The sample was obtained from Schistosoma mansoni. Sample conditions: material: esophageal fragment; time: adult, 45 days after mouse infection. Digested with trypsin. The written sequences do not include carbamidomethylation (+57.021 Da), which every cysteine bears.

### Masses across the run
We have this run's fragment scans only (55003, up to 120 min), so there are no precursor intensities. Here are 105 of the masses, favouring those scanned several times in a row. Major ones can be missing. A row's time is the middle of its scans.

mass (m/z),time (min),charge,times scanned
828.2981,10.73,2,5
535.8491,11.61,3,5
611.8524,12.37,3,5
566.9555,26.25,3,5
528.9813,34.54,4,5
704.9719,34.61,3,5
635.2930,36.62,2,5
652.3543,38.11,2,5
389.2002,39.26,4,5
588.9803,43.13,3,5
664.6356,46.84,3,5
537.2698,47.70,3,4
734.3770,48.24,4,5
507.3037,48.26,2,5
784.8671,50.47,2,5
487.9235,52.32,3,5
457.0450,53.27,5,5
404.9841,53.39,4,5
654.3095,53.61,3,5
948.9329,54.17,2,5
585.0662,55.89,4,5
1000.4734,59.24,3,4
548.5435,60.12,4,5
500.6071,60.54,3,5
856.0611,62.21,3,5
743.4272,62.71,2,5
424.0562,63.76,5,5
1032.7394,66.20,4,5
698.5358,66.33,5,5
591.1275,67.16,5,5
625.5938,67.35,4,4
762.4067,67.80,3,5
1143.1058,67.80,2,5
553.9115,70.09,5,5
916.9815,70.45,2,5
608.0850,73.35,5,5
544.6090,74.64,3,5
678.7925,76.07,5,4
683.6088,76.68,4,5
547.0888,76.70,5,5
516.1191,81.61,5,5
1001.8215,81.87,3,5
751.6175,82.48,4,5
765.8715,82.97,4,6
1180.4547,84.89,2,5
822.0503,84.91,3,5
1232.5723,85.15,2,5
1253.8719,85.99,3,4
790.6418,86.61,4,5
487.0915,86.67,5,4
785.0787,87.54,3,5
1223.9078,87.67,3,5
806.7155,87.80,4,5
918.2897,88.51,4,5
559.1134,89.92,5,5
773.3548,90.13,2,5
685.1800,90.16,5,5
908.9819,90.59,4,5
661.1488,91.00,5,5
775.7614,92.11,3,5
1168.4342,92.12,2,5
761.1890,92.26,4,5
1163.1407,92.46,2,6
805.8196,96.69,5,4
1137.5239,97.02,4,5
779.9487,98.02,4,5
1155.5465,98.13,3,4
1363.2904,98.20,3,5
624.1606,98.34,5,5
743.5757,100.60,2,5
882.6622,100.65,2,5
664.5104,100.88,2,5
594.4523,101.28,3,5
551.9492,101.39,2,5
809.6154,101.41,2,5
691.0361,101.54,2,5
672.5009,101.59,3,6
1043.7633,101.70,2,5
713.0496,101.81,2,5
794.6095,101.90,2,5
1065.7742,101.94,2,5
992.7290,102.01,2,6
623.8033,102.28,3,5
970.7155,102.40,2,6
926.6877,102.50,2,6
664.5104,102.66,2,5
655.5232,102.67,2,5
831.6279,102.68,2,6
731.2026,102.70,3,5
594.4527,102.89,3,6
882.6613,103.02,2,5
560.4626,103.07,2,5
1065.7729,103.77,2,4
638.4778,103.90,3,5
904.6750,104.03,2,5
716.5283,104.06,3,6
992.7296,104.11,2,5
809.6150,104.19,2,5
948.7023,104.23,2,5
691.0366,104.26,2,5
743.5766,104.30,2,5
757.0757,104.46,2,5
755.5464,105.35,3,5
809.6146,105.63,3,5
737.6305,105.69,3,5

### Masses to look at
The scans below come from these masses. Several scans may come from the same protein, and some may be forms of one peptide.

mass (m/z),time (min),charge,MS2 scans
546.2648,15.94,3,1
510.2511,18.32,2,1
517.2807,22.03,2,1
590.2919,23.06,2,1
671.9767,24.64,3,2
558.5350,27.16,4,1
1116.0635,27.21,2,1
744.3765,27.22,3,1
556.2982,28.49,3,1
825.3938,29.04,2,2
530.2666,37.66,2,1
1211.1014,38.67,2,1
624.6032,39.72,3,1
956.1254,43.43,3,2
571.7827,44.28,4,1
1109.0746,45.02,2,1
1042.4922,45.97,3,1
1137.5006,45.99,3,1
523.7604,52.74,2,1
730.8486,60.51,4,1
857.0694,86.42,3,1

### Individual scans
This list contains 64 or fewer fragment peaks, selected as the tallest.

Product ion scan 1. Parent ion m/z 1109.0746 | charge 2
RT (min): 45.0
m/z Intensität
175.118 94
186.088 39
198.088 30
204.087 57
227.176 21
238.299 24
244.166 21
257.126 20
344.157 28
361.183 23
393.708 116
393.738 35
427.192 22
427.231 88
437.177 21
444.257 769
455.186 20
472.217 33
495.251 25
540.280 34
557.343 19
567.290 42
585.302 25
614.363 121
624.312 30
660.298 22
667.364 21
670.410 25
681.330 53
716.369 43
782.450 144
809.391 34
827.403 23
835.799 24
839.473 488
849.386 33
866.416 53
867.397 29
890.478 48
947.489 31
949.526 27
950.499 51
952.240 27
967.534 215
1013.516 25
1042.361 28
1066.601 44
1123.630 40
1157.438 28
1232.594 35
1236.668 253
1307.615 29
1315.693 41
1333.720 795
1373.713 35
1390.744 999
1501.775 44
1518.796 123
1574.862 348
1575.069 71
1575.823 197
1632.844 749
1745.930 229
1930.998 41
Best hit: AGSAGQLGGQGPP(+15.99)GVQGPAGIP(+15.99)GVR, more likely than not
From: Fibrillar collagen NC1 domain-containing protein (G4VFE1), if the peptide is right
Annotation:
| m/z | ion |
|---|---|
| 175.118 | y1 |
| 186.088 | int(GQ) |
| 198.088 | b3-H2O |
| 257.126 | int(AGQ) |
| 344.157 | b5 |
| 427.231 | y4-NH3 |
| 444.257 | y4 |
| 455.186 | b6-NH3 |
| 472.217 | b6 |
| 557.343 | y5 |
| 567.290 | b7-H2O |
| 585.302 | b7 |
| 614.363 | y6 |
| 624.312 | b8-H2O |
| 667.364 | y14++ |
| 681.330 | b9-H2O |
| 782.450 | y8 |
| 809.391 | b10-H2O |
| 827.403 | b10 |
| 839.473 | y9 |
| 866.416 | b11-H2O |
| 867.397 | b11-NH3 |
| 950.499 | y10-NH3 |
| 967.534 | y10 |
| 1066.601 | y11 |
| 1123.630 | y12 |
| 1232.594 | b15-H2O |
| 1236.668 | y13 |
| 1333.720 | y14 |
| 1373.713 | y15-NH3 |
| 1390.744 | y15 |
| 1501.775 | y16-NH3 |
| 1518.796 | y16 |
| 1575.823 | y17 |
| 1632.844 | y18 |
| 1745.930 | y19 |
| 1930.998 | y21 |

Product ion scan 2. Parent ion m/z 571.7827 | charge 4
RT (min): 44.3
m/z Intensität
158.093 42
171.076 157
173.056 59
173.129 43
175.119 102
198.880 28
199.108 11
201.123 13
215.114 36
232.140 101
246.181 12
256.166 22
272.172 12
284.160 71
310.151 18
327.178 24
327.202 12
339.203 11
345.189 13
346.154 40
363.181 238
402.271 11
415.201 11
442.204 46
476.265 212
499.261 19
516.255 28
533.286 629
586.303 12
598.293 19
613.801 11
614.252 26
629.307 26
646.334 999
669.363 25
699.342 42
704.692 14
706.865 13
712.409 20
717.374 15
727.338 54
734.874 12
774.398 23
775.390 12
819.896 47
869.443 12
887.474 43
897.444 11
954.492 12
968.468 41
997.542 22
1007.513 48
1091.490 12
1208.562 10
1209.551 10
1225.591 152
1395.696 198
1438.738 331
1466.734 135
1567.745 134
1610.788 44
Best hit: GDP(+15.99)GRDGVEGIRGDIGAP(+15.99)GLMGR, more likely than not
From: Fibrillar collagen NC1 domain-containing protein (G4VFE1), if the peptide is right
Annotation:
| m/z | ion |
|---|---|
| 158.093 | y1-NH3 |
| 171.076 | int(P(+15.99)G) |
| 173.056 | b2 |
| 175.119 | y1 |
| 215.114 | y2-NH3 |
| 232.140 | y2 |
| 284.160 | int(P(+15.99)GL) |
| 327.178 | int(P(+15.99)GR) |
| 346.154 | y3-NH3 |
| 363.181 | y3 |
| 415.201 | int(P(+15.99)GLM) |
| 442.204 | int(DP(+15.99)GR) |
| 476.265 | y4 |
| 516.255 | y5-NH3 |
| 533.286 | y5 |
| 598.293 | int(P(+15.99)GRDGV) |
| 614.252 | b6 |
| 629.307 | y6-NH3 |
| 646.334 | y6 |
| 704.692 | y21+++ |
| 717.374 | y7 |
| 774.398 | y8 |
| 819.896 | b17++ |
| 887.474 | y9 |
| 1208.562 | b12-NH3 |
| 1225.591 | b12 |
| 1567.745 | b16 |

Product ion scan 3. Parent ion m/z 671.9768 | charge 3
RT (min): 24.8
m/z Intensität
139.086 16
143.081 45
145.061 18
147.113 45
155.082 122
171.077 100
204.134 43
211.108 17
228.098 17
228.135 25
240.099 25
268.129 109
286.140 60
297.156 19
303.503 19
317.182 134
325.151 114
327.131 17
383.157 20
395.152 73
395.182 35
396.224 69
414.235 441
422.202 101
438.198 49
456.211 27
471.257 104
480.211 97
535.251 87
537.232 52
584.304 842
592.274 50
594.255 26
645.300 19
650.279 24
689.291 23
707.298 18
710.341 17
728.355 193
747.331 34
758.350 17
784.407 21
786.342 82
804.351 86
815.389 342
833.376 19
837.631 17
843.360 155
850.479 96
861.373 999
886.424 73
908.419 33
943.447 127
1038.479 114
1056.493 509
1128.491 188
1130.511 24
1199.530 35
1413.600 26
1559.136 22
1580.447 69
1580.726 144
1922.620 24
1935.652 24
Best hit: GPP(+15.99)GPP(+15.99)GPDGPP(+15.99)GASGSP(+15.99)GPP(+15.99)GK, more likely than not
From: Fibrillar collagen NC1 domain-containing protein (G4VFE1), if the peptide is right
Annotation:
| m/z | ion |
|---|---|
| 143.081 | int(P(+15.99)G-CO) |
| 145.061 | int(SG) |
| 147.113 | y1 |
| 155.082 | b2 |
| 171.077 | int(P(+15.99)G) |
| 204.134 | y2 |
| 211.108 | int(PP(+15.99)) |
| 268.129 | b3 |
| 297.156 | a4 |
| 317.182 | y3 |
| 325.151 | b4 |
| 327.131 | int(GPDG) |
| 383.157 | int(P(+15.99)GPD) |
| 396.224 | y4-H2O |
| 414.235 | y4 |
| 422.202 | b5 |
| 438.198 | int(P(+15.99)GPP(+15.99)G) |
| 471.257 | y5 |
| 480.211 | int(PP(+15.99)GPD) |
| 535.251 | b6 |
| 537.232 | int(PP(+15.99)GPDG) |
| 584.304 | y6 |
| 592.274 | b7 |
| 710.341 | y8-H2O |
| 728.355 | y8 |
| 786.342 | b9-H2O |
| 804.351 | b9 |
| 815.389 | y9 |
| 833.376 | a10 |
| 843.360 | b10-H2O |
| 861.373 | b10 |
| 886.424 | y10 |
| 943.447 | y11 |
| 1038.479 | y12-H2O |
| 1056.493 | y12 |
| 1128.491 | b13 |
| 1199.530 | b14 |

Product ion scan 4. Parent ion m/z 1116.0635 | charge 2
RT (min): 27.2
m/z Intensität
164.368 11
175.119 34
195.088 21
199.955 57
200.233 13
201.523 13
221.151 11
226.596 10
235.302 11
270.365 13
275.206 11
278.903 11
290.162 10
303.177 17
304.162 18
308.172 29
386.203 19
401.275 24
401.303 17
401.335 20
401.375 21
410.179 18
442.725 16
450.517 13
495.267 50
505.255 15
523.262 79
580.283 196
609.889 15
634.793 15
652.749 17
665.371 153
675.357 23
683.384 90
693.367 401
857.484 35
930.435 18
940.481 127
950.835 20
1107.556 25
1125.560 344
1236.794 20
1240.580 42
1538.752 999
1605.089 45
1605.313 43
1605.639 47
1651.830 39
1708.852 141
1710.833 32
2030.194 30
Best hit: GISGAHGIP(+15.99)GKDGQP(+15.99)GSP(+15.99)GPIGAR, less likely
From: Fibrillar collagen NC1 domain-containing protein (G4VFE1), if the peptide is right
Annotation:
| m/z | ion |
|---|---|
| 175.119 | y1 |
| 195.088 | int(HG) |
| 303.177 | y3 |
| 308.172 | int(HGI) |
| 386.203 | b5 |
| 495.267 | a6 |
| 505.255 | b6-H2O |
| 523.262 | b6 |
| 580.283 | b7 |
| 665.371 | a8 |
| 675.357 | b8-H2O |
| 683.384 | y7 |
| 693.367 | b8 |
| 940.481 | y10 |
| 1107.556 | parent-NH3++ |
| 1125.560 | y12 |
| 1240.580 | y13 |
| 1538.752 | y16 |
| 1651.830 | y17 |
| 1708.852 | y18 |

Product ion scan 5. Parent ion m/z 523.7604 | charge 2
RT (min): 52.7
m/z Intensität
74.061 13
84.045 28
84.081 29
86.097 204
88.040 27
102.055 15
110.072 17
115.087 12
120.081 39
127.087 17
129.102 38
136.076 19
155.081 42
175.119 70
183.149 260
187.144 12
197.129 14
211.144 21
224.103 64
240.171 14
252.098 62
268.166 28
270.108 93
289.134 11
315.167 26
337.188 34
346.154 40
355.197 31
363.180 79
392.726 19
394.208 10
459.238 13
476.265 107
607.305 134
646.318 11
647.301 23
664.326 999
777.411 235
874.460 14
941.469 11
Best hit: DGPIGMIGMR, almost certain
From: Fibrillar collagen NC1 domain-containing protein (G4VFE1)
Annotation:
| m/z | ion |
|---|---|
| 86.097 | Imm-L/I |
| 88.040 | a1 |
| 127.087 | int(GP-CO) |
| 155.081 | int(GP) |
| 175.119 | y1 |
| 183.149 | int(PI-CO) |
| 211.144 | int(PI) |
| 252.098 | b3-H2O |
| 268.166 | int(GPI) |
| 270.108 | b3 |
| 289.134 | y2-NH3 |
| 346.154 | y3-NH3 |
| 363.180 | y3 |
| 459.238 | y4-NH3 |
| 476.265 | y4 |
| 607.305 | y5 |
| 647.301 | y6-NH3 |
| 664.326 | y6 |
| 777.411 | y7 |
| 874.460 | y8 |

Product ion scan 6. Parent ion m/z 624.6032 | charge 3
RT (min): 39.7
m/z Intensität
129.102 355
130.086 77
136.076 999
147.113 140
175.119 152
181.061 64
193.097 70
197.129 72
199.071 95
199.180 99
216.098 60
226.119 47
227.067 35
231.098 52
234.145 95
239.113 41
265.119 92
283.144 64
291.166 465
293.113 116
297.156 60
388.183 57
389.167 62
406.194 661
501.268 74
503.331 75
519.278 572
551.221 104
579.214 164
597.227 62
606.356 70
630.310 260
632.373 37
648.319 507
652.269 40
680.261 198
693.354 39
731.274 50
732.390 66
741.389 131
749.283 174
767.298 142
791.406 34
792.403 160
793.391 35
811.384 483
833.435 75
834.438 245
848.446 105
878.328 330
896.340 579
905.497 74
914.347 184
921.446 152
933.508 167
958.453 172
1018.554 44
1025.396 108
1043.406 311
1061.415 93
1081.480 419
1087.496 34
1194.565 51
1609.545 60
Best hit: not identified
Part of the spectrum fits: LKECESVNNDLICECESLKR (4+, m/z 624.79): y1 175.119, y4 503.331, y5 632.373, y6 792.403, y7 921.446, y8 1081.480, y9 1194.565

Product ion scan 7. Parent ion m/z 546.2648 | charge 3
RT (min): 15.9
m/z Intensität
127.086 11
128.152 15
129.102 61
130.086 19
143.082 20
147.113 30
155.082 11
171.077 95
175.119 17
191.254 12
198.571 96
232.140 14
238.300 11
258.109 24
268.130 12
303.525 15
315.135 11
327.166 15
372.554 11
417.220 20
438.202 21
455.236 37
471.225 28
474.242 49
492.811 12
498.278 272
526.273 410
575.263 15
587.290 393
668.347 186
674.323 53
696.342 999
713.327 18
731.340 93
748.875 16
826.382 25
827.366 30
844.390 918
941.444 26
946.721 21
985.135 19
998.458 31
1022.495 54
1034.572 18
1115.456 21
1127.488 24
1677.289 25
Best hit: RGPSGAP(+15.99)GPP(+15.99)GSP(+15.99)GANGR, more likely than not
From: Fibrillar collagen NC1 domain-containing protein (G4VFE1), if the peptide is right
Annotation:
| m/z | ion |
|---|---|
| 127.086 | int(GP-CO) |
| 143.082 | int(P(+15.99)G-CO) |
| 155.082 | int(GP) |
| 171.077 | int(P(+15.99)G) |
| 175.119 | y1 |
| 232.140 | y2 |
| 258.109 | int(P(+15.99)GS) |
| 268.130 | int(P(+15.99)GP) |
| 417.220 | y4 |
| 455.236 | b5 |
| 471.225 | y10++ |
| 474.242 | y5 |
| 498.278 | a6 |
| 526.273 | b6 |
| 587.290 | y6 |
| 668.347 | a8 |
| 674.323 | y7 |
| 696.342 | b8 |
| 713.327 | y8-H2O |
| 731.340 | y8 |
| 826.382 | y9-H2O |
| 827.366 | y9-NH3 |
| 844.390 | y9 |
| 941.444 | y10 |
| 998.458 | y11 |

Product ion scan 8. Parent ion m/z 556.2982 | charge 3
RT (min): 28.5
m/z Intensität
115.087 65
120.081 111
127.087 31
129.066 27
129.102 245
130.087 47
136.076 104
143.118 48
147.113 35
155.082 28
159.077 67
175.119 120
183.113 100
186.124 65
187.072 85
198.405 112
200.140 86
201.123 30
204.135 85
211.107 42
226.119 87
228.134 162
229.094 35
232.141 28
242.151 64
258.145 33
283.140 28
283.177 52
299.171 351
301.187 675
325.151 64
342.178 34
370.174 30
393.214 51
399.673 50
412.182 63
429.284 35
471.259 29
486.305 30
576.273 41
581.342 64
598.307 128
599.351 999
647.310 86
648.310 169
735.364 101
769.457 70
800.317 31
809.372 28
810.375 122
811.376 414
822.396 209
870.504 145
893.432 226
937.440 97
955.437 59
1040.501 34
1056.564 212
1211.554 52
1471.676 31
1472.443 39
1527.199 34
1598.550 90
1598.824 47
Best hit: AGLSGPQGETGLP(+15.99)GKPGK, highly likely
From: Fibrillar collagen NC1 domain-containing protein (G4VFE1)
Annotation:
| m/z | ion |
|---|---|
| 129.066 | b2 |
| 129.102 | y1-H2O |
| 130.087 | y1-NH3 |
| 147.113 | y1 |
| 186.124 | y2-H2O |
| 204.135 | y2 |
| 242.151 | b3 |
| 258.145 | int(GLS) |
| 283.140 | int(GPQ) |
| 283.177 | y3-H2O |
| 299.171 | int(P(+15.99)GK) |
| 301.187 | y3 |
| 370.174 | int(SGPQ) |
| 412.182 | int(PQGE) |
| 429.284 | y4 |
| 486.305 | y5 |
| 599.351 | y6 |
| 769.457 | y8 |
| 870.504 | y9 |
| 937.440 | b11-H2O |
| 1056.564 | y11 |

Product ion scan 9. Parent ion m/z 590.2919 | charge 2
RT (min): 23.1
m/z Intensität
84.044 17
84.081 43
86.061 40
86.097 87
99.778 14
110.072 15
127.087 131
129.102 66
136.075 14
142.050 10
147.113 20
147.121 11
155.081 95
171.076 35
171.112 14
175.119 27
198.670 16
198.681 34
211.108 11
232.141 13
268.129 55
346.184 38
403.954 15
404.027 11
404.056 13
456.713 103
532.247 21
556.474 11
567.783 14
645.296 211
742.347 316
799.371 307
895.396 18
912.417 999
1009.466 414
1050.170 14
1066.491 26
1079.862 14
Best hit: IGPP(+15.99)GPP(+15.99)GENGR, more likely than not
From: Fibrillar collagen NC1 domain-containing protein (G4VFE1), if the peptide is right
Annotation:
| m/z | ion |
|---|---|
| 84.044 | Imm-E-H2O |
| 86.097 | Imm-L/I |
| 127.087 | int(GP-CO) |
| 155.081 | int(GP) |
| 171.076 | int(P(+15.99)G) |
| 171.112 | b2 |
| 175.119 | y1 |
| 211.108 | int(PP(+15.99)) |
| 232.141 | y2 |
| 268.129 | int(GPP(+15.99)) |
| 346.184 | y3 |
| 456.713 | y9++ |
| 532.247 | y5 |
| 645.296 | y6 |
| 742.347 | y7 |
| 799.371 | y8 |
| 895.396 | y9-NH3 |
| 912.417 | y9 |
| 1009.466 | y10 |
| 1066.491 | y11 |

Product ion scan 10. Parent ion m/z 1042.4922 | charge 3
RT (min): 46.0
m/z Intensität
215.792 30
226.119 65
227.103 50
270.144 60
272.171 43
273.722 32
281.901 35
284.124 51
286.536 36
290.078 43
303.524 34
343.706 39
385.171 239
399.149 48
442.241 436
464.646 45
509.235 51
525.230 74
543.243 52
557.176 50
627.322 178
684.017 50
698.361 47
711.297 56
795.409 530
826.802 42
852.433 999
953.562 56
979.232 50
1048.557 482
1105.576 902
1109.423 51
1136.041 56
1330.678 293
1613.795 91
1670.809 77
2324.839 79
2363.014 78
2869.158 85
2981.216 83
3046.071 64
Best hit: DGTP(+15.99)GVDAPDGEVGATGPEGPQGPVGPAGQP(+15.99)GPR, less likely
From: Fibrillar collagen NC1 domain-containing protein (G4VFE1), if the peptide is right
Annotation:
| m/z | ion |
|---|---|
| 226.119 | int(PQ) |
| 227.103 | int(PE) |
| 270.144 | int(P(+15.99)GV) |
| 272.171 | y2 |
| 284.124 | int(DAP) |
| 385.171 | int(P(+15.99)GVD) |
| 399.149 | int(DAPD) |
| 442.241 | y4 |
| 509.235 | int(PEGPQ) |
| 525.230 | b6-H2O |
| 543.243 | b6 |
| 627.322 | y6 |
| 698.361 | y7 |
| 711.297 | b8-H2O |
| 795.409 | y8 |
| 852.433 | y9 |
| 1048.557 | y11 |
| 1105.576 | y12 |
| 1109.423 | b12-H2O |
| 1330.678 | y14 |
| 1613.795 | y17 |
| 1670.809 | y18 |

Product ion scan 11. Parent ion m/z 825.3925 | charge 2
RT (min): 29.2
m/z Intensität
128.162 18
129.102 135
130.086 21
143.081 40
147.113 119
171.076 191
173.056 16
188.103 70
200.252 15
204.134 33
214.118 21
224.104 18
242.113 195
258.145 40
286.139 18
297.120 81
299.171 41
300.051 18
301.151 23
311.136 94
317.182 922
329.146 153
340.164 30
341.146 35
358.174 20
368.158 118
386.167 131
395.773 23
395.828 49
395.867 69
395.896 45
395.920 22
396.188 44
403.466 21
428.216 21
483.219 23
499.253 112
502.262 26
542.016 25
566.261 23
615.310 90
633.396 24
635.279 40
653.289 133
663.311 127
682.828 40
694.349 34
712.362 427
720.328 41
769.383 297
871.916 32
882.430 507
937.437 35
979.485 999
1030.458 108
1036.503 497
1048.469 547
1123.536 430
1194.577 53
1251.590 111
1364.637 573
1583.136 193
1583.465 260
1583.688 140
Best hit: DGIP(+15.99)GASGPP(+15.99)GPP(+15.99)GQP(+15.99)GK, highly likely
From: Fibrillar collagen NC1 domain-containing protein (G4VFE1)
Annotation:
| m/z | ion |
|---|---|
| 129.102 | y1-H2O |
| 130.086 | y1-NH3 |
| 143.081 | int(P(+15.99)G-CO) |
| 147.113 | y1 |
| 171.076 | int(P(+15.99)G) |
| 173.056 | b2 |
| 204.134 | y2 |
| 214.118 | int(QP(+15.99)-CO) |
| 242.113 | int(QP(+15.99)) |
| 258.145 | a3 |
| 286.139 | b3 |
| 299.171 | y3-H2O |
| 317.182 | y3 |
| 329.146 | int(P(+15.99)GAS) |
| 386.167 | int(P(+15.99)GASG) |
| 396.188 | int(PP(+15.99)GQ) |
| 428.216 | y4-NH3 |
| 483.219 | int(P(+15.99)GASGP) |
| 502.262 | y5 |
| 566.261 | int(P(+15.99)GPP(+15.99)GQ) |
| 615.310 | y6 |
| 653.289 | b8-H2O |
| 682.828 | y15++ |
| 712.362 | y7 |
| 769.383 | y8 |
| 882.430 | y9 |
| 979.485 | y10 |
| 1036.503 | y11 |
| 1123.536 | y12 |
| 1194.577 | y13 |
| 1251.590 | y14 |
| 1364.637 | y15 |

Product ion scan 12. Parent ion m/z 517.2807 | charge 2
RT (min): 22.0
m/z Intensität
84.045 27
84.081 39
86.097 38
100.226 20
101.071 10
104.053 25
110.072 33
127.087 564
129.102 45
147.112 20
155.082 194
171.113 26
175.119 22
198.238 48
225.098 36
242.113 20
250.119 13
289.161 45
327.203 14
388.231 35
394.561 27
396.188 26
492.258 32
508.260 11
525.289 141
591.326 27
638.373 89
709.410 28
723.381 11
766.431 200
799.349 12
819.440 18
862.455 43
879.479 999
Best hit: GPP(+15.99)GAIHVGGR, highly likely
From: Fibrillar collagen NC1 domain-containing protein (G4VFE1)
Annotation:
| m/z | ion |
|---|---|
| 86.097 | Imm-L/I |
| 110.072 | Imm-H |
| 127.087 | a2 |
| 155.082 | b2 |
| 175.119 | y1 |
| 242.113 | int(P(+15.99)GA) |
| 250.119 | b3-H2O |
| 289.161 | y3 |
| 388.231 | y4 |
| 396.188 | b5 |
| 492.258 | int(P(+15.99)GAIH) |
| 508.260 | y5-NH3 |
| 525.289 | y5 |
| 591.326 | int(P(+15.99)GAIHV) |
| 638.373 | y6 |
| 709.410 | y7 |
| 766.431 | y8 |
| 862.455 | y9-NH3 |
| 879.479 | y9 |

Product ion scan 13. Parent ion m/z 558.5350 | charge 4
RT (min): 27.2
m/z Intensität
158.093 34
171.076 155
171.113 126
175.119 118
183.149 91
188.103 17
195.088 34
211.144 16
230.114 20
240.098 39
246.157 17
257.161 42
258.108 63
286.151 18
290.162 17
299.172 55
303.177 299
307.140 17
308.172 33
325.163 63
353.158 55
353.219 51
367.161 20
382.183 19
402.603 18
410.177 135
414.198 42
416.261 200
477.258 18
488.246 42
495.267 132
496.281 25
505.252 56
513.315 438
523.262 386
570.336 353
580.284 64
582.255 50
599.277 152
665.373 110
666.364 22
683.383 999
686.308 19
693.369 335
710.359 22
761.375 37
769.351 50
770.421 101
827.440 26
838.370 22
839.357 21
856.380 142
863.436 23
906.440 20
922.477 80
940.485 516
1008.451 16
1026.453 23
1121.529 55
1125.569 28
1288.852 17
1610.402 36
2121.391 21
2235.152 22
Best hit: GISGAHGIP(+15.99)GKDGQP(+15.99)GSP(+15.99)GPIGAR, more likely than not
From: Fibrillar collagen NC1 domain-containing protein (G4VFE1), if the peptide is right
Annotation:
| m/z | ion |
|---|---|
| 158.093 | y1-NH3 |
| 171.076 | int(P(+15.99)G) |
| 171.113 | b2 |
| 175.119 | y1 |
| 183.149 | int(PI-CO) |
| 195.088 | int(HG) |
| 211.144 | int(PI) |
| 240.098 | int(P(+15.99)GS-H2O) |
| 246.157 | y2 |
| 257.161 | y5++ |
| 258.108 | int(P(+15.99)GS) |
| 286.151 | y3-NH3 |
| 299.172 | int(P(+15.99)GK) |
| 303.177 | y3 |
| 308.172 | int(HGI) |
| 353.158 | int(SGAH) |
| 414.198 | int(P(+15.99)GKD) |
| 416.261 | y4 |
| 495.267 | a6 |
| 505.252 | b6-H2O |
| 513.315 | y5 |
| 523.262 | b6 |
| 570.336 | y6 |
| 580.284 | b7 |
| 599.277 | int(P(+15.99)GKDGQ) |
| 665.373 | a8 |
| 666.364 | y7-NH3 |
| 683.383 | y7 |
| 693.369 | b8 |
| 761.375 | y16-NH3++ |
| 770.421 | y8 |
| 827.440 | y9 |
| 863.436 | b10 |
| 922.477 | y10-H2O |
| 940.485 | y10 |
| 1125.569 | y12 |

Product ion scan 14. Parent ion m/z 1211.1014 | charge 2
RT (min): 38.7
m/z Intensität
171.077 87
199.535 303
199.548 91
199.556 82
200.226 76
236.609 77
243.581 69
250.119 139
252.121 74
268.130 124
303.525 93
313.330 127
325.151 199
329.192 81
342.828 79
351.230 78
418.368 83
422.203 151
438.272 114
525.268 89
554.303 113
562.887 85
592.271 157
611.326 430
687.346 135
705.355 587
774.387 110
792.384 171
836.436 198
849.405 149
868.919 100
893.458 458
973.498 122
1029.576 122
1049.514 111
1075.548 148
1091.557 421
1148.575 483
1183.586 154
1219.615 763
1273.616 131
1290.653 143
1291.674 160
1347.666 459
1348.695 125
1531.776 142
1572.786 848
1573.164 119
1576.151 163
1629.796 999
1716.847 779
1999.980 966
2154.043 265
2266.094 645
Best hit: GPP(+15.99)GPP(+15.99)GLSGPQGAAGPTGPQGPQGPR, more likely than not; GP(+15.99)PGPP(+15.99)GLSGPQGAAGPTGPQGPQGPR, less likely
The site of the modification is ambiguous.
From: Fibrillar collagen NC1 domain-containing protein (G4VFE1), if the peptide is right
Annotation (best match):
| m/z | ion |
|---|---|
| 171.077 | int(P(+15.99)G) |
| 250.119 | b3-H2O |
| 268.130 | b3 |
| 325.151 | b4 |
| 329.192 | y3 |
| 422.203 | b5 |
| 525.268 | int(PP(+15.99)GLSG) |
| 554.303 | y5 |
| 592.271 | b7 |
| 611.326 | y6 |
| 687.346 | b8-H2O |
| 705.355 | b8 |
| 774.387 | b9-H2O |
| 792.384 | b9 |
| 836.436 | y8 |
| 849.405 | b10 |
| 893.458 | y9 |
| 1091.557 | y11 |
| 1148.575 | y12 |
| 1219.615 | y13 |
| 1273.616 | b15 |
| 1290.653 | y14 |
| 1347.666 | y15 |
| 1572.786 | y17 |
| 1629.796 | y18 |
| 1716.847 | y19 |
| 1999.980 | y22 |
| 2154.043 | y24 |

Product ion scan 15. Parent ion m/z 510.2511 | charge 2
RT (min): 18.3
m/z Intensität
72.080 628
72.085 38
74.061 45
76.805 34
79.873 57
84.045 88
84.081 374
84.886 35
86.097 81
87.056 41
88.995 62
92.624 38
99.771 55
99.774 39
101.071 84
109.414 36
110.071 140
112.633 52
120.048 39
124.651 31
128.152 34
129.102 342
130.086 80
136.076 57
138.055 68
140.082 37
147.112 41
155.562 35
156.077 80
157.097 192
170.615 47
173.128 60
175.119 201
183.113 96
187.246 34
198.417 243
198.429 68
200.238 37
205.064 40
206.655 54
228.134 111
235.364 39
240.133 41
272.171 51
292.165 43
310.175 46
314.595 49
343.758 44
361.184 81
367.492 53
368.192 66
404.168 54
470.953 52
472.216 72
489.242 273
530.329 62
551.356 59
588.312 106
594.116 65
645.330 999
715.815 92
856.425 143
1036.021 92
Best hit: VGAM(+15.99)GVQGER, almost certain
From: Fibrillar collagen NC1 domain-containing protein (G4VFE1)
Annotation:
| m/z | ion |
|---|---|
| 72.080 | Imm-V |
| 84.045 | Imm-E-H2O |
| 101.071 | Imm-Q |
| 129.102 | a2 |
| 157.097 | b2 |
| 175.119 | y1 |
| 205.064 | int(M(+15.99)G) |
| 228.134 | b3 |
| 361.184 | y3 |
| 368.192 | b5-CH4SO |
| 472.216 | y4-NH3 |
| 489.242 | y4 |
| 588.312 | y5 |
| 645.330 | y6 |
| 856.425 | y9-CH4SO |

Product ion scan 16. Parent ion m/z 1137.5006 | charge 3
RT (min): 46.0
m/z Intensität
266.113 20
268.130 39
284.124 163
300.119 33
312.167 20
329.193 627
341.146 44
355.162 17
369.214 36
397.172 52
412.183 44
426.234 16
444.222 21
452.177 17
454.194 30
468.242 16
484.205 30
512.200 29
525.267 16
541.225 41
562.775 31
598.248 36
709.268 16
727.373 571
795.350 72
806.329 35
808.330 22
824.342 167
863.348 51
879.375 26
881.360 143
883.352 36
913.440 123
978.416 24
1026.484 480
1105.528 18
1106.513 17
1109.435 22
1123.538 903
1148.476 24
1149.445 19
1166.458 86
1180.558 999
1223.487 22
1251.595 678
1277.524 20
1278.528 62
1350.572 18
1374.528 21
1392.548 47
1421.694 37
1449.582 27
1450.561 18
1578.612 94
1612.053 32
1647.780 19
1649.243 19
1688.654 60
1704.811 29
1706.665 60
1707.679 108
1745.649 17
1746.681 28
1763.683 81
Best hit: GPP(+15.99)GSEGPEGPP(+15.99)GEDGEQGPEGLAGPP(+15.99)GEP(+15.99)GLDGPR, more likely than not
From: Fibrillar collagen NC1 domain-containing protein (G4VFE1), if the peptide is right
Annotation:
| m/z | ion |
|---|---|
| 266.113 | int(EGP-H2O) |
| 268.130 | b3 |
| 284.124 | int(EGP) |
| 300.119 | int(P(+15.99)GE) |
| 312.167 | y3-NH3 |
| 329.193 | y3 |
| 341.146 | int(GPEG) |
| 355.162 | int(PP(+15.99)GS) |
| 397.172 | int(EGPP(+15.99)) |
| 412.183 | b5 |
| 444.222 | y4 |
| 468.242 | int(PEGLA) |
| 484.205 | int(PP(+15.99)GSE) |
| 512.200 | int(PP(+15.99)GED) |
| 525.267 | int(PEGLAG) |
| 541.225 | b6 |
| 598.248 | b7 |
| 727.373 | y7 |
| 806.329 | b9-H2O |
| 824.342 | b9 |
| 863.348 | b10-H2O |
| 881.360 | b10 |
| 913.440 | y9 |
| 978.416 | b11 |
| 1026.484 | y10 |
| 1105.528 | y11-H2O |
| 1106.513 | y11-NH3 |
| 1123.538 | y11 |
| 1148.476 | b13 |
| 1180.558 | y12 |
| 1251.595 | y13 |
| 1277.524 | b14 |
| 1374.528 | b15-H2O |
| 1392.548 | b15 |
| 1421.694 | y15 |
| 1449.582 | b16 |
| 1578.612 | b17 |
| 1647.780 | y17 |
| 1688.654 | b18-H2O |
| 1704.811 | y18 |
| 1706.665 | b18 |
| 1707.679 | b18 13C |
| 1746.681 | b19-NH3 |
| 1763.683 | b19 |

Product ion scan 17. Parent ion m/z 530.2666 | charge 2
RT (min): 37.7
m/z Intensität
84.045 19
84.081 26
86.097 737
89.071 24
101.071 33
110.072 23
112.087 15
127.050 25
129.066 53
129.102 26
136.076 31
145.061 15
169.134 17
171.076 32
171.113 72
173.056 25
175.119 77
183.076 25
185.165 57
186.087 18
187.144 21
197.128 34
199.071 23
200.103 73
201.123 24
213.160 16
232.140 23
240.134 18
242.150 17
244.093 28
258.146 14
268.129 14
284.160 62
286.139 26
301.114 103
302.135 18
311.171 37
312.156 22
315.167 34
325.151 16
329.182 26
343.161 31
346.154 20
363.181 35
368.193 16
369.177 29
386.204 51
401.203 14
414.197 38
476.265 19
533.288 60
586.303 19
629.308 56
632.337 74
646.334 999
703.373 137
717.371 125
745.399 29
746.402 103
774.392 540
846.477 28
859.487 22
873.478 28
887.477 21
Best hit: GDIGAP(+15.99)GLMGR, almost certain
From: Fibrillar collagen NC1 domain-containing protein (G4VFE1)
Annotation:
| m/z | ion |
|---|---|
| 86.097 | Imm-L/I |
| 101.071 | int(GA-CO) |
| 112.087 | Imm-R-NH3 |
| 129.066 | int(GA) |
| 145.061 | a2 |
| 171.076 | int(P(+15.99)G) |
| 171.113 | int(IG) |
| 173.056 | b2 |
| 175.119 | y1 |
| 232.140 | y2 |
| 242.150 | int(IGA) |
| 258.146 | a3 |
| 268.129 | b3-H2O |
| 284.160 | int(P(+15.99)GL) |
| 286.139 | b3 |
| 315.167 | a4 |
| 325.151 | b4-H2O |
| 343.161 | b4 |
| 346.154 | y3-NH3 |
| 363.181 | y3 |
| 386.204 | a5 |
| 414.197 | b5 |
| 476.265 | y4 |
| 533.288 | y5 |
| 629.308 | y6-NH3 |
| 646.334 | y6 |
| 717.371 | y7 |
| 774.392 | y8 |
| 887.477 | y9 |

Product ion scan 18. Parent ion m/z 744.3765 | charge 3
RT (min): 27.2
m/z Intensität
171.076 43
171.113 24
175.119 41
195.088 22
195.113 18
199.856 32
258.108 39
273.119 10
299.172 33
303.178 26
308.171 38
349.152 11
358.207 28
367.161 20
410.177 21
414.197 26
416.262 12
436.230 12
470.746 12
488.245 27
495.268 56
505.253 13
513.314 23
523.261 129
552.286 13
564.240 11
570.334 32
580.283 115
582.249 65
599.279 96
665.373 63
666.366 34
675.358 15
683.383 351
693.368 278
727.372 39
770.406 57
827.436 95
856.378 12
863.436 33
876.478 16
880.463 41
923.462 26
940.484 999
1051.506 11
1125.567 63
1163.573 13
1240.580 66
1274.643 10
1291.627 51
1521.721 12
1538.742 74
Best hit: GISGAHGIP(+15.99)GKDGQP(+15.99)GSP(+15.99)GPIGAR, more likely than not
From: Fibrillar collagen NC1 domain-containing protein (G4VFE1), if the peptide is right
Annotation:
| m/z | ion |
|---|---|
| 171.076 | int(P(+15.99)G) |
| 171.113 | b2 |
| 175.119 | y1 |
| 195.088 | int(HG) |
| 258.108 | int(P(+15.99)GS) |
| 299.172 | int(P(+15.99)GK) |
| 303.178 | y3 |
| 308.171 | int(HGI) |
| 414.197 | int(P(+15.99)GKD) |
| 416.262 | y4 |
| 470.746 | y10++ |
| 495.268 | a6 |
| 505.253 | b6-H2O |
| 513.314 | y5 |
| 523.261 | b6 |
| 552.286 | a7 |
| 570.334 | y6 |
| 580.283 | b7 |
| 599.279 | int(P(+15.99)GKDGQ) |
| 665.373 | a8 |
| 675.358 | b8-H2O |
| 683.383 | y7 |
| 693.368 | b8 |
| 770.406 | y8 |
| 827.436 | y9 |
| 863.436 | b10 |
| 923.462 | y19++ |
| 940.484 | y10 |
| 1051.506 | y11-NH3 |
| 1125.567 | y12 |
| 1163.573 | b13 |
| 1240.580 | y13 |
| 1291.627 | b14 |
| 1521.721 | y16-NH3 |
| 1538.742 | y16 |

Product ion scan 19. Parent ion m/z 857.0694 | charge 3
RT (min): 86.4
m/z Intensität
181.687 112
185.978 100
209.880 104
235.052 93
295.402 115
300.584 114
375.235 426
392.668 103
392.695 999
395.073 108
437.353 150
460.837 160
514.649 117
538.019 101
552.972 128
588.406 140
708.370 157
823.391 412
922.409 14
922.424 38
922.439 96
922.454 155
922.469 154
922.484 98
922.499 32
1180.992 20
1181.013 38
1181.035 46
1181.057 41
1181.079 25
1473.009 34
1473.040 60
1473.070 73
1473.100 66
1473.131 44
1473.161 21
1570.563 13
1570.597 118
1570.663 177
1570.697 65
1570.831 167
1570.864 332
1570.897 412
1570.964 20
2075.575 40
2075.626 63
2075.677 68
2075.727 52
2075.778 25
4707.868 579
Best hit: YTDLNYIGEGAYGMVVDAFDTVR, about even
From: Mitogen-activated protein kinase (A0A3Q0KFK2), if the peptide is right
Annotation:
| m/z | ion |
|---|---|
| 375.235 | y3 |
| 708.370 | y6 |
| 823.391 | y7 |
| 922.424 | b8-H2O |
| 922.469 | y8 |

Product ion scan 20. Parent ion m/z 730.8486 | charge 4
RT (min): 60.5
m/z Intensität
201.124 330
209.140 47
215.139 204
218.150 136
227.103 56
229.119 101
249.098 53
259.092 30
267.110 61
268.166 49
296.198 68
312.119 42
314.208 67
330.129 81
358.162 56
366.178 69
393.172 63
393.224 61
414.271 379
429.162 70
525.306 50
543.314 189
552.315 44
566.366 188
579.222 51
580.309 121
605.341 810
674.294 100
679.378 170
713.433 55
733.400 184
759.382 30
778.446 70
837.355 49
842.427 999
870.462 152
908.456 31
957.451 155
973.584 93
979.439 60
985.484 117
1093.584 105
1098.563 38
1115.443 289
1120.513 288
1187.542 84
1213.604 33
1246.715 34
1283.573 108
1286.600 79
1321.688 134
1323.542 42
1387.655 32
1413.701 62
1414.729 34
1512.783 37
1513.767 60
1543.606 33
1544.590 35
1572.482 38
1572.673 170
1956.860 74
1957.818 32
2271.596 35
Best hit: ITVEEALAHPYFEHYYDPSDEPVAK, highly likely
From: Mitogen-activated protein kinase (A0A3Q0KFK2)
Annotation:
| m/z | ion |
|---|---|
| 201.124 | y2-NH3 |
| 215.139 | b2 |
| 218.150 | y2 |
| 227.103 | int(EP) |
| 229.119 | int(VE) |
| 249.098 | int(EH-H2O) |
| 259.092 | int(EE) |
| 267.110 | int(EH) |
| 268.166 | int(PVA) |
| 296.198 | b3-H2O |
| 312.119 | int(EEA-H2O) |
| 314.208 | b3 |
| 330.129 | int(EEA) |
| 358.162 | int(VEE) |
| 393.224 | int(ALAH) |
| 414.271 | y4 |
| 429.162 | int(PSDE) |
| 525.306 | y5-H2O |
| 543.314 | y5 |
| 579.222 | int(HYYD) |
| 674.294 | int(PYFEH) |
| 837.355 | int(PYFEHY) |
| 842.427 | y8 |
| 957.451 | y9 |
| 1120.513 | y10 |
| 1283.573 | y11 |
| 1956.860 | y16 |
Looks chimeric with: SLLEHVVSLDIDHQPAYVR (3+, m/z 731.05): b5 580.309, y5 605.341, b6 679.378, y6 733.400, b7 778.446, y7 870.462, y8 985.484, b10 1093.584, y9 1098.563, y10 1213.604, y13 1512.783

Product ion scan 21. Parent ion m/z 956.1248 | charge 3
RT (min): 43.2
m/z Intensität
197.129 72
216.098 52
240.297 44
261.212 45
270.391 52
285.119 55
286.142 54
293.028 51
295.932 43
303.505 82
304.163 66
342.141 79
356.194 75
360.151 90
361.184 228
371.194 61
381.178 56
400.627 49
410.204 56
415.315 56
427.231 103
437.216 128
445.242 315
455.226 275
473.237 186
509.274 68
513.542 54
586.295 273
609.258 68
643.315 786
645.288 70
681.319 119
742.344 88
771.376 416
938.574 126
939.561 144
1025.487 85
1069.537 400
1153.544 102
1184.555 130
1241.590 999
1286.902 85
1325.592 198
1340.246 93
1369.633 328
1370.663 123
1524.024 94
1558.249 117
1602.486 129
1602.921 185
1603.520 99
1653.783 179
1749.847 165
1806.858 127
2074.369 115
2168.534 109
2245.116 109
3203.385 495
Best hit: AGSSGIP(+15.99)GTTGASGPP(+15.99)GLQGDIGQQGPQGER, less likely
From: Fibrillar collagen NC1 domain-containing protein (G4VFE1), if the peptide is right
Annotation:
| m/z | ion |
|---|---|
| 216.098 | b3 |
| 285.119 | b4-H2O |
| 286.142 | int(GDI) |
| 304.163 | y2 |
| 342.141 | b5-H2O |
| 356.194 | int(GLQG) |
| 360.151 | b5 |
| 361.184 | y3 |
| 371.194 | int(SGIP(+15.99)) |
| 427.231 | int(IGQQ) |
| 445.242 | a6 |
| 455.226 | b6-H2O |
| 473.237 | b6 |
| 509.274 | int(PP(+15.99)GLQ) |
| 586.295 | y5 |
| 643.315 | b8 |
| 771.376 | y7 |
| 1069.537 | y10 |
| 1184.555 | y11 |
| 1241.590 | y12 |
| 1369.633 | y13 |
| 1749.847 | y17 |
| 1806.858 | y18 |

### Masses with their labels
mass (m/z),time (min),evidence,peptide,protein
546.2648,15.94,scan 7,RGPSGAP(+15.99)GPP(+15.99)GSP(+15.99)GANGR (uncertain),"Fibrillar collagen NC1 domain-containing protein (G4VFE1), if the peptide is right"
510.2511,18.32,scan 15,VGAM(+15.99)GVQGER,Fibrillar collagen NC1 domain-containing protein (G4VFE1)
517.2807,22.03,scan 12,GPP(+15.99)GAIHVGGR,Fibrillar collagen NC1 domain-containing protein (G4VFE1)
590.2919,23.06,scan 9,IGPP(+15.99)GPP(+15.99)GENGR (uncertain),"Fibrillar collagen NC1 domain-containing protein (G4VFE1), if the peptide is right"
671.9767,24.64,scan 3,GPP(+15.99)GPP(+15.99)GPDGPP(+15.99)GASGSP(+15.99)GPP(+15.99)GK (uncertain),"Fibrillar collagen NC1 domain-containing protein (G4VFE1), if the peptide is right"
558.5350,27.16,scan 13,GISGAHGIP(+15.99)GKDGQP(+15.99)GSP(+15.99)GPIGAR (uncertain),"Fibrillar collagen NC1 domain-containing protein (G4VFE1), if the peptide is right"
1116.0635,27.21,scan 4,GISGAHGIP(+15.99)GKDGQP(+15.99)GSP(+15.99)GPIGAR (only a guess),"Fibrillar collagen NC1 domain-containing protein (G4VFE1), if the peptide is right"
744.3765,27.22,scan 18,GISGAHGIP(+15.99)GKDGQP(+15.99)GSP(+15.99)GPIGAR (uncertain),"Fibrillar collagen NC1 domain-containing protein (G4VFE1), if the peptide is right"
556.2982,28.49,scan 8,AGLSGPQGETGLP(+15.99)GKPGK,Fibrillar collagen NC1 domain-containing protein (G4VFE1)
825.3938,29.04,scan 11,DGIP(+15.99)GASGPP(+15.99)GPP(+15.99)GQP(+15.99)GK,Fibrillar collagen NC1 domain-containing protein (G4VFE1)
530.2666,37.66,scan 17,GDIGAP(+15.99)GLMGR,Fibrillar collagen NC1 domain-containing protein (G4VFE1)
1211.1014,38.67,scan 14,GPP(+15.99)GPP(+15.99)GLSGPQGAAGPTGPQGPQGPR (uncertain),"Fibrillar collagen NC1 domain-containing protein (G4VFE1), if the peptide is right"
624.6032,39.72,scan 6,unassigned,-
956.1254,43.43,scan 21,AGSSGIP(+15.99)GTTGASGPP(+15.99)GLQGDIGQQGPQGER (only a guess),"Fibrillar collagen NC1 domain-containing protein (G4VFE1), if the peptide is right"
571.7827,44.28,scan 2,GDP(+15.99)GRDGVEGIRGDIGAP(+15.99)GLMGR (uncertain),"Fibrillar collagen NC1 domain-containing protein (G4VFE1), if the peptide is right"
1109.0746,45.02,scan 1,AGSAGQLGGQGPP(+15.99)GVQGPAGIP(+15.99)GVR (uncertain),"Fibrillar collagen NC1 domain-containing protein (G4VFE1), if the peptide is right"
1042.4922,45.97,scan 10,DGTP(+15.99)GVDAPDGEVGATGPEGPQGPVGPAGQP(+15.99)GPR (only a guess),"Fibrillar collagen NC1 domain-containing protein (G4VFE1), if the peptide is right"
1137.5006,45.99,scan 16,GPP(+15.99)GSEGPEGPP(+15.99)GEDGEQGPEGLAGPP(+15.99)GEP(+15.99)GLDGPR (uncertain),"Fibrillar collagen NC1 domain-containing protein (G4VFE1), if the peptide is right"
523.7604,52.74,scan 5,DGPIGMIGMR,Fibrillar collagen NC1 domain-containing protein (G4VFE1)
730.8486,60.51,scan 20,ITVEEALAHPYFEHYYDPSDEPVAK,Mitogen-activated protein kinase (A0A3Q0KFK2)
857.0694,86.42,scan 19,YTDLNYIGEGAYGMVVDAFDTVR (uncertain),"Mitogen-activated protein kinase (A0A3Q0KFK2), if the peptide is right"

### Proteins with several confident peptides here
- Scans 5, 8, 11, 12, 15 and 17: 6 peptides of Fibrillar collagen NC1 domain-containing protein (G4VFE1). These scans cover residues 55-64, 164-174, 421-438, 647-657, 770-787 and 827-836 of its 1308 residues. Scans 1, 2, 3, 4, 7, 9, 10, 13, 14, 16, 18 and 21 may belong here too.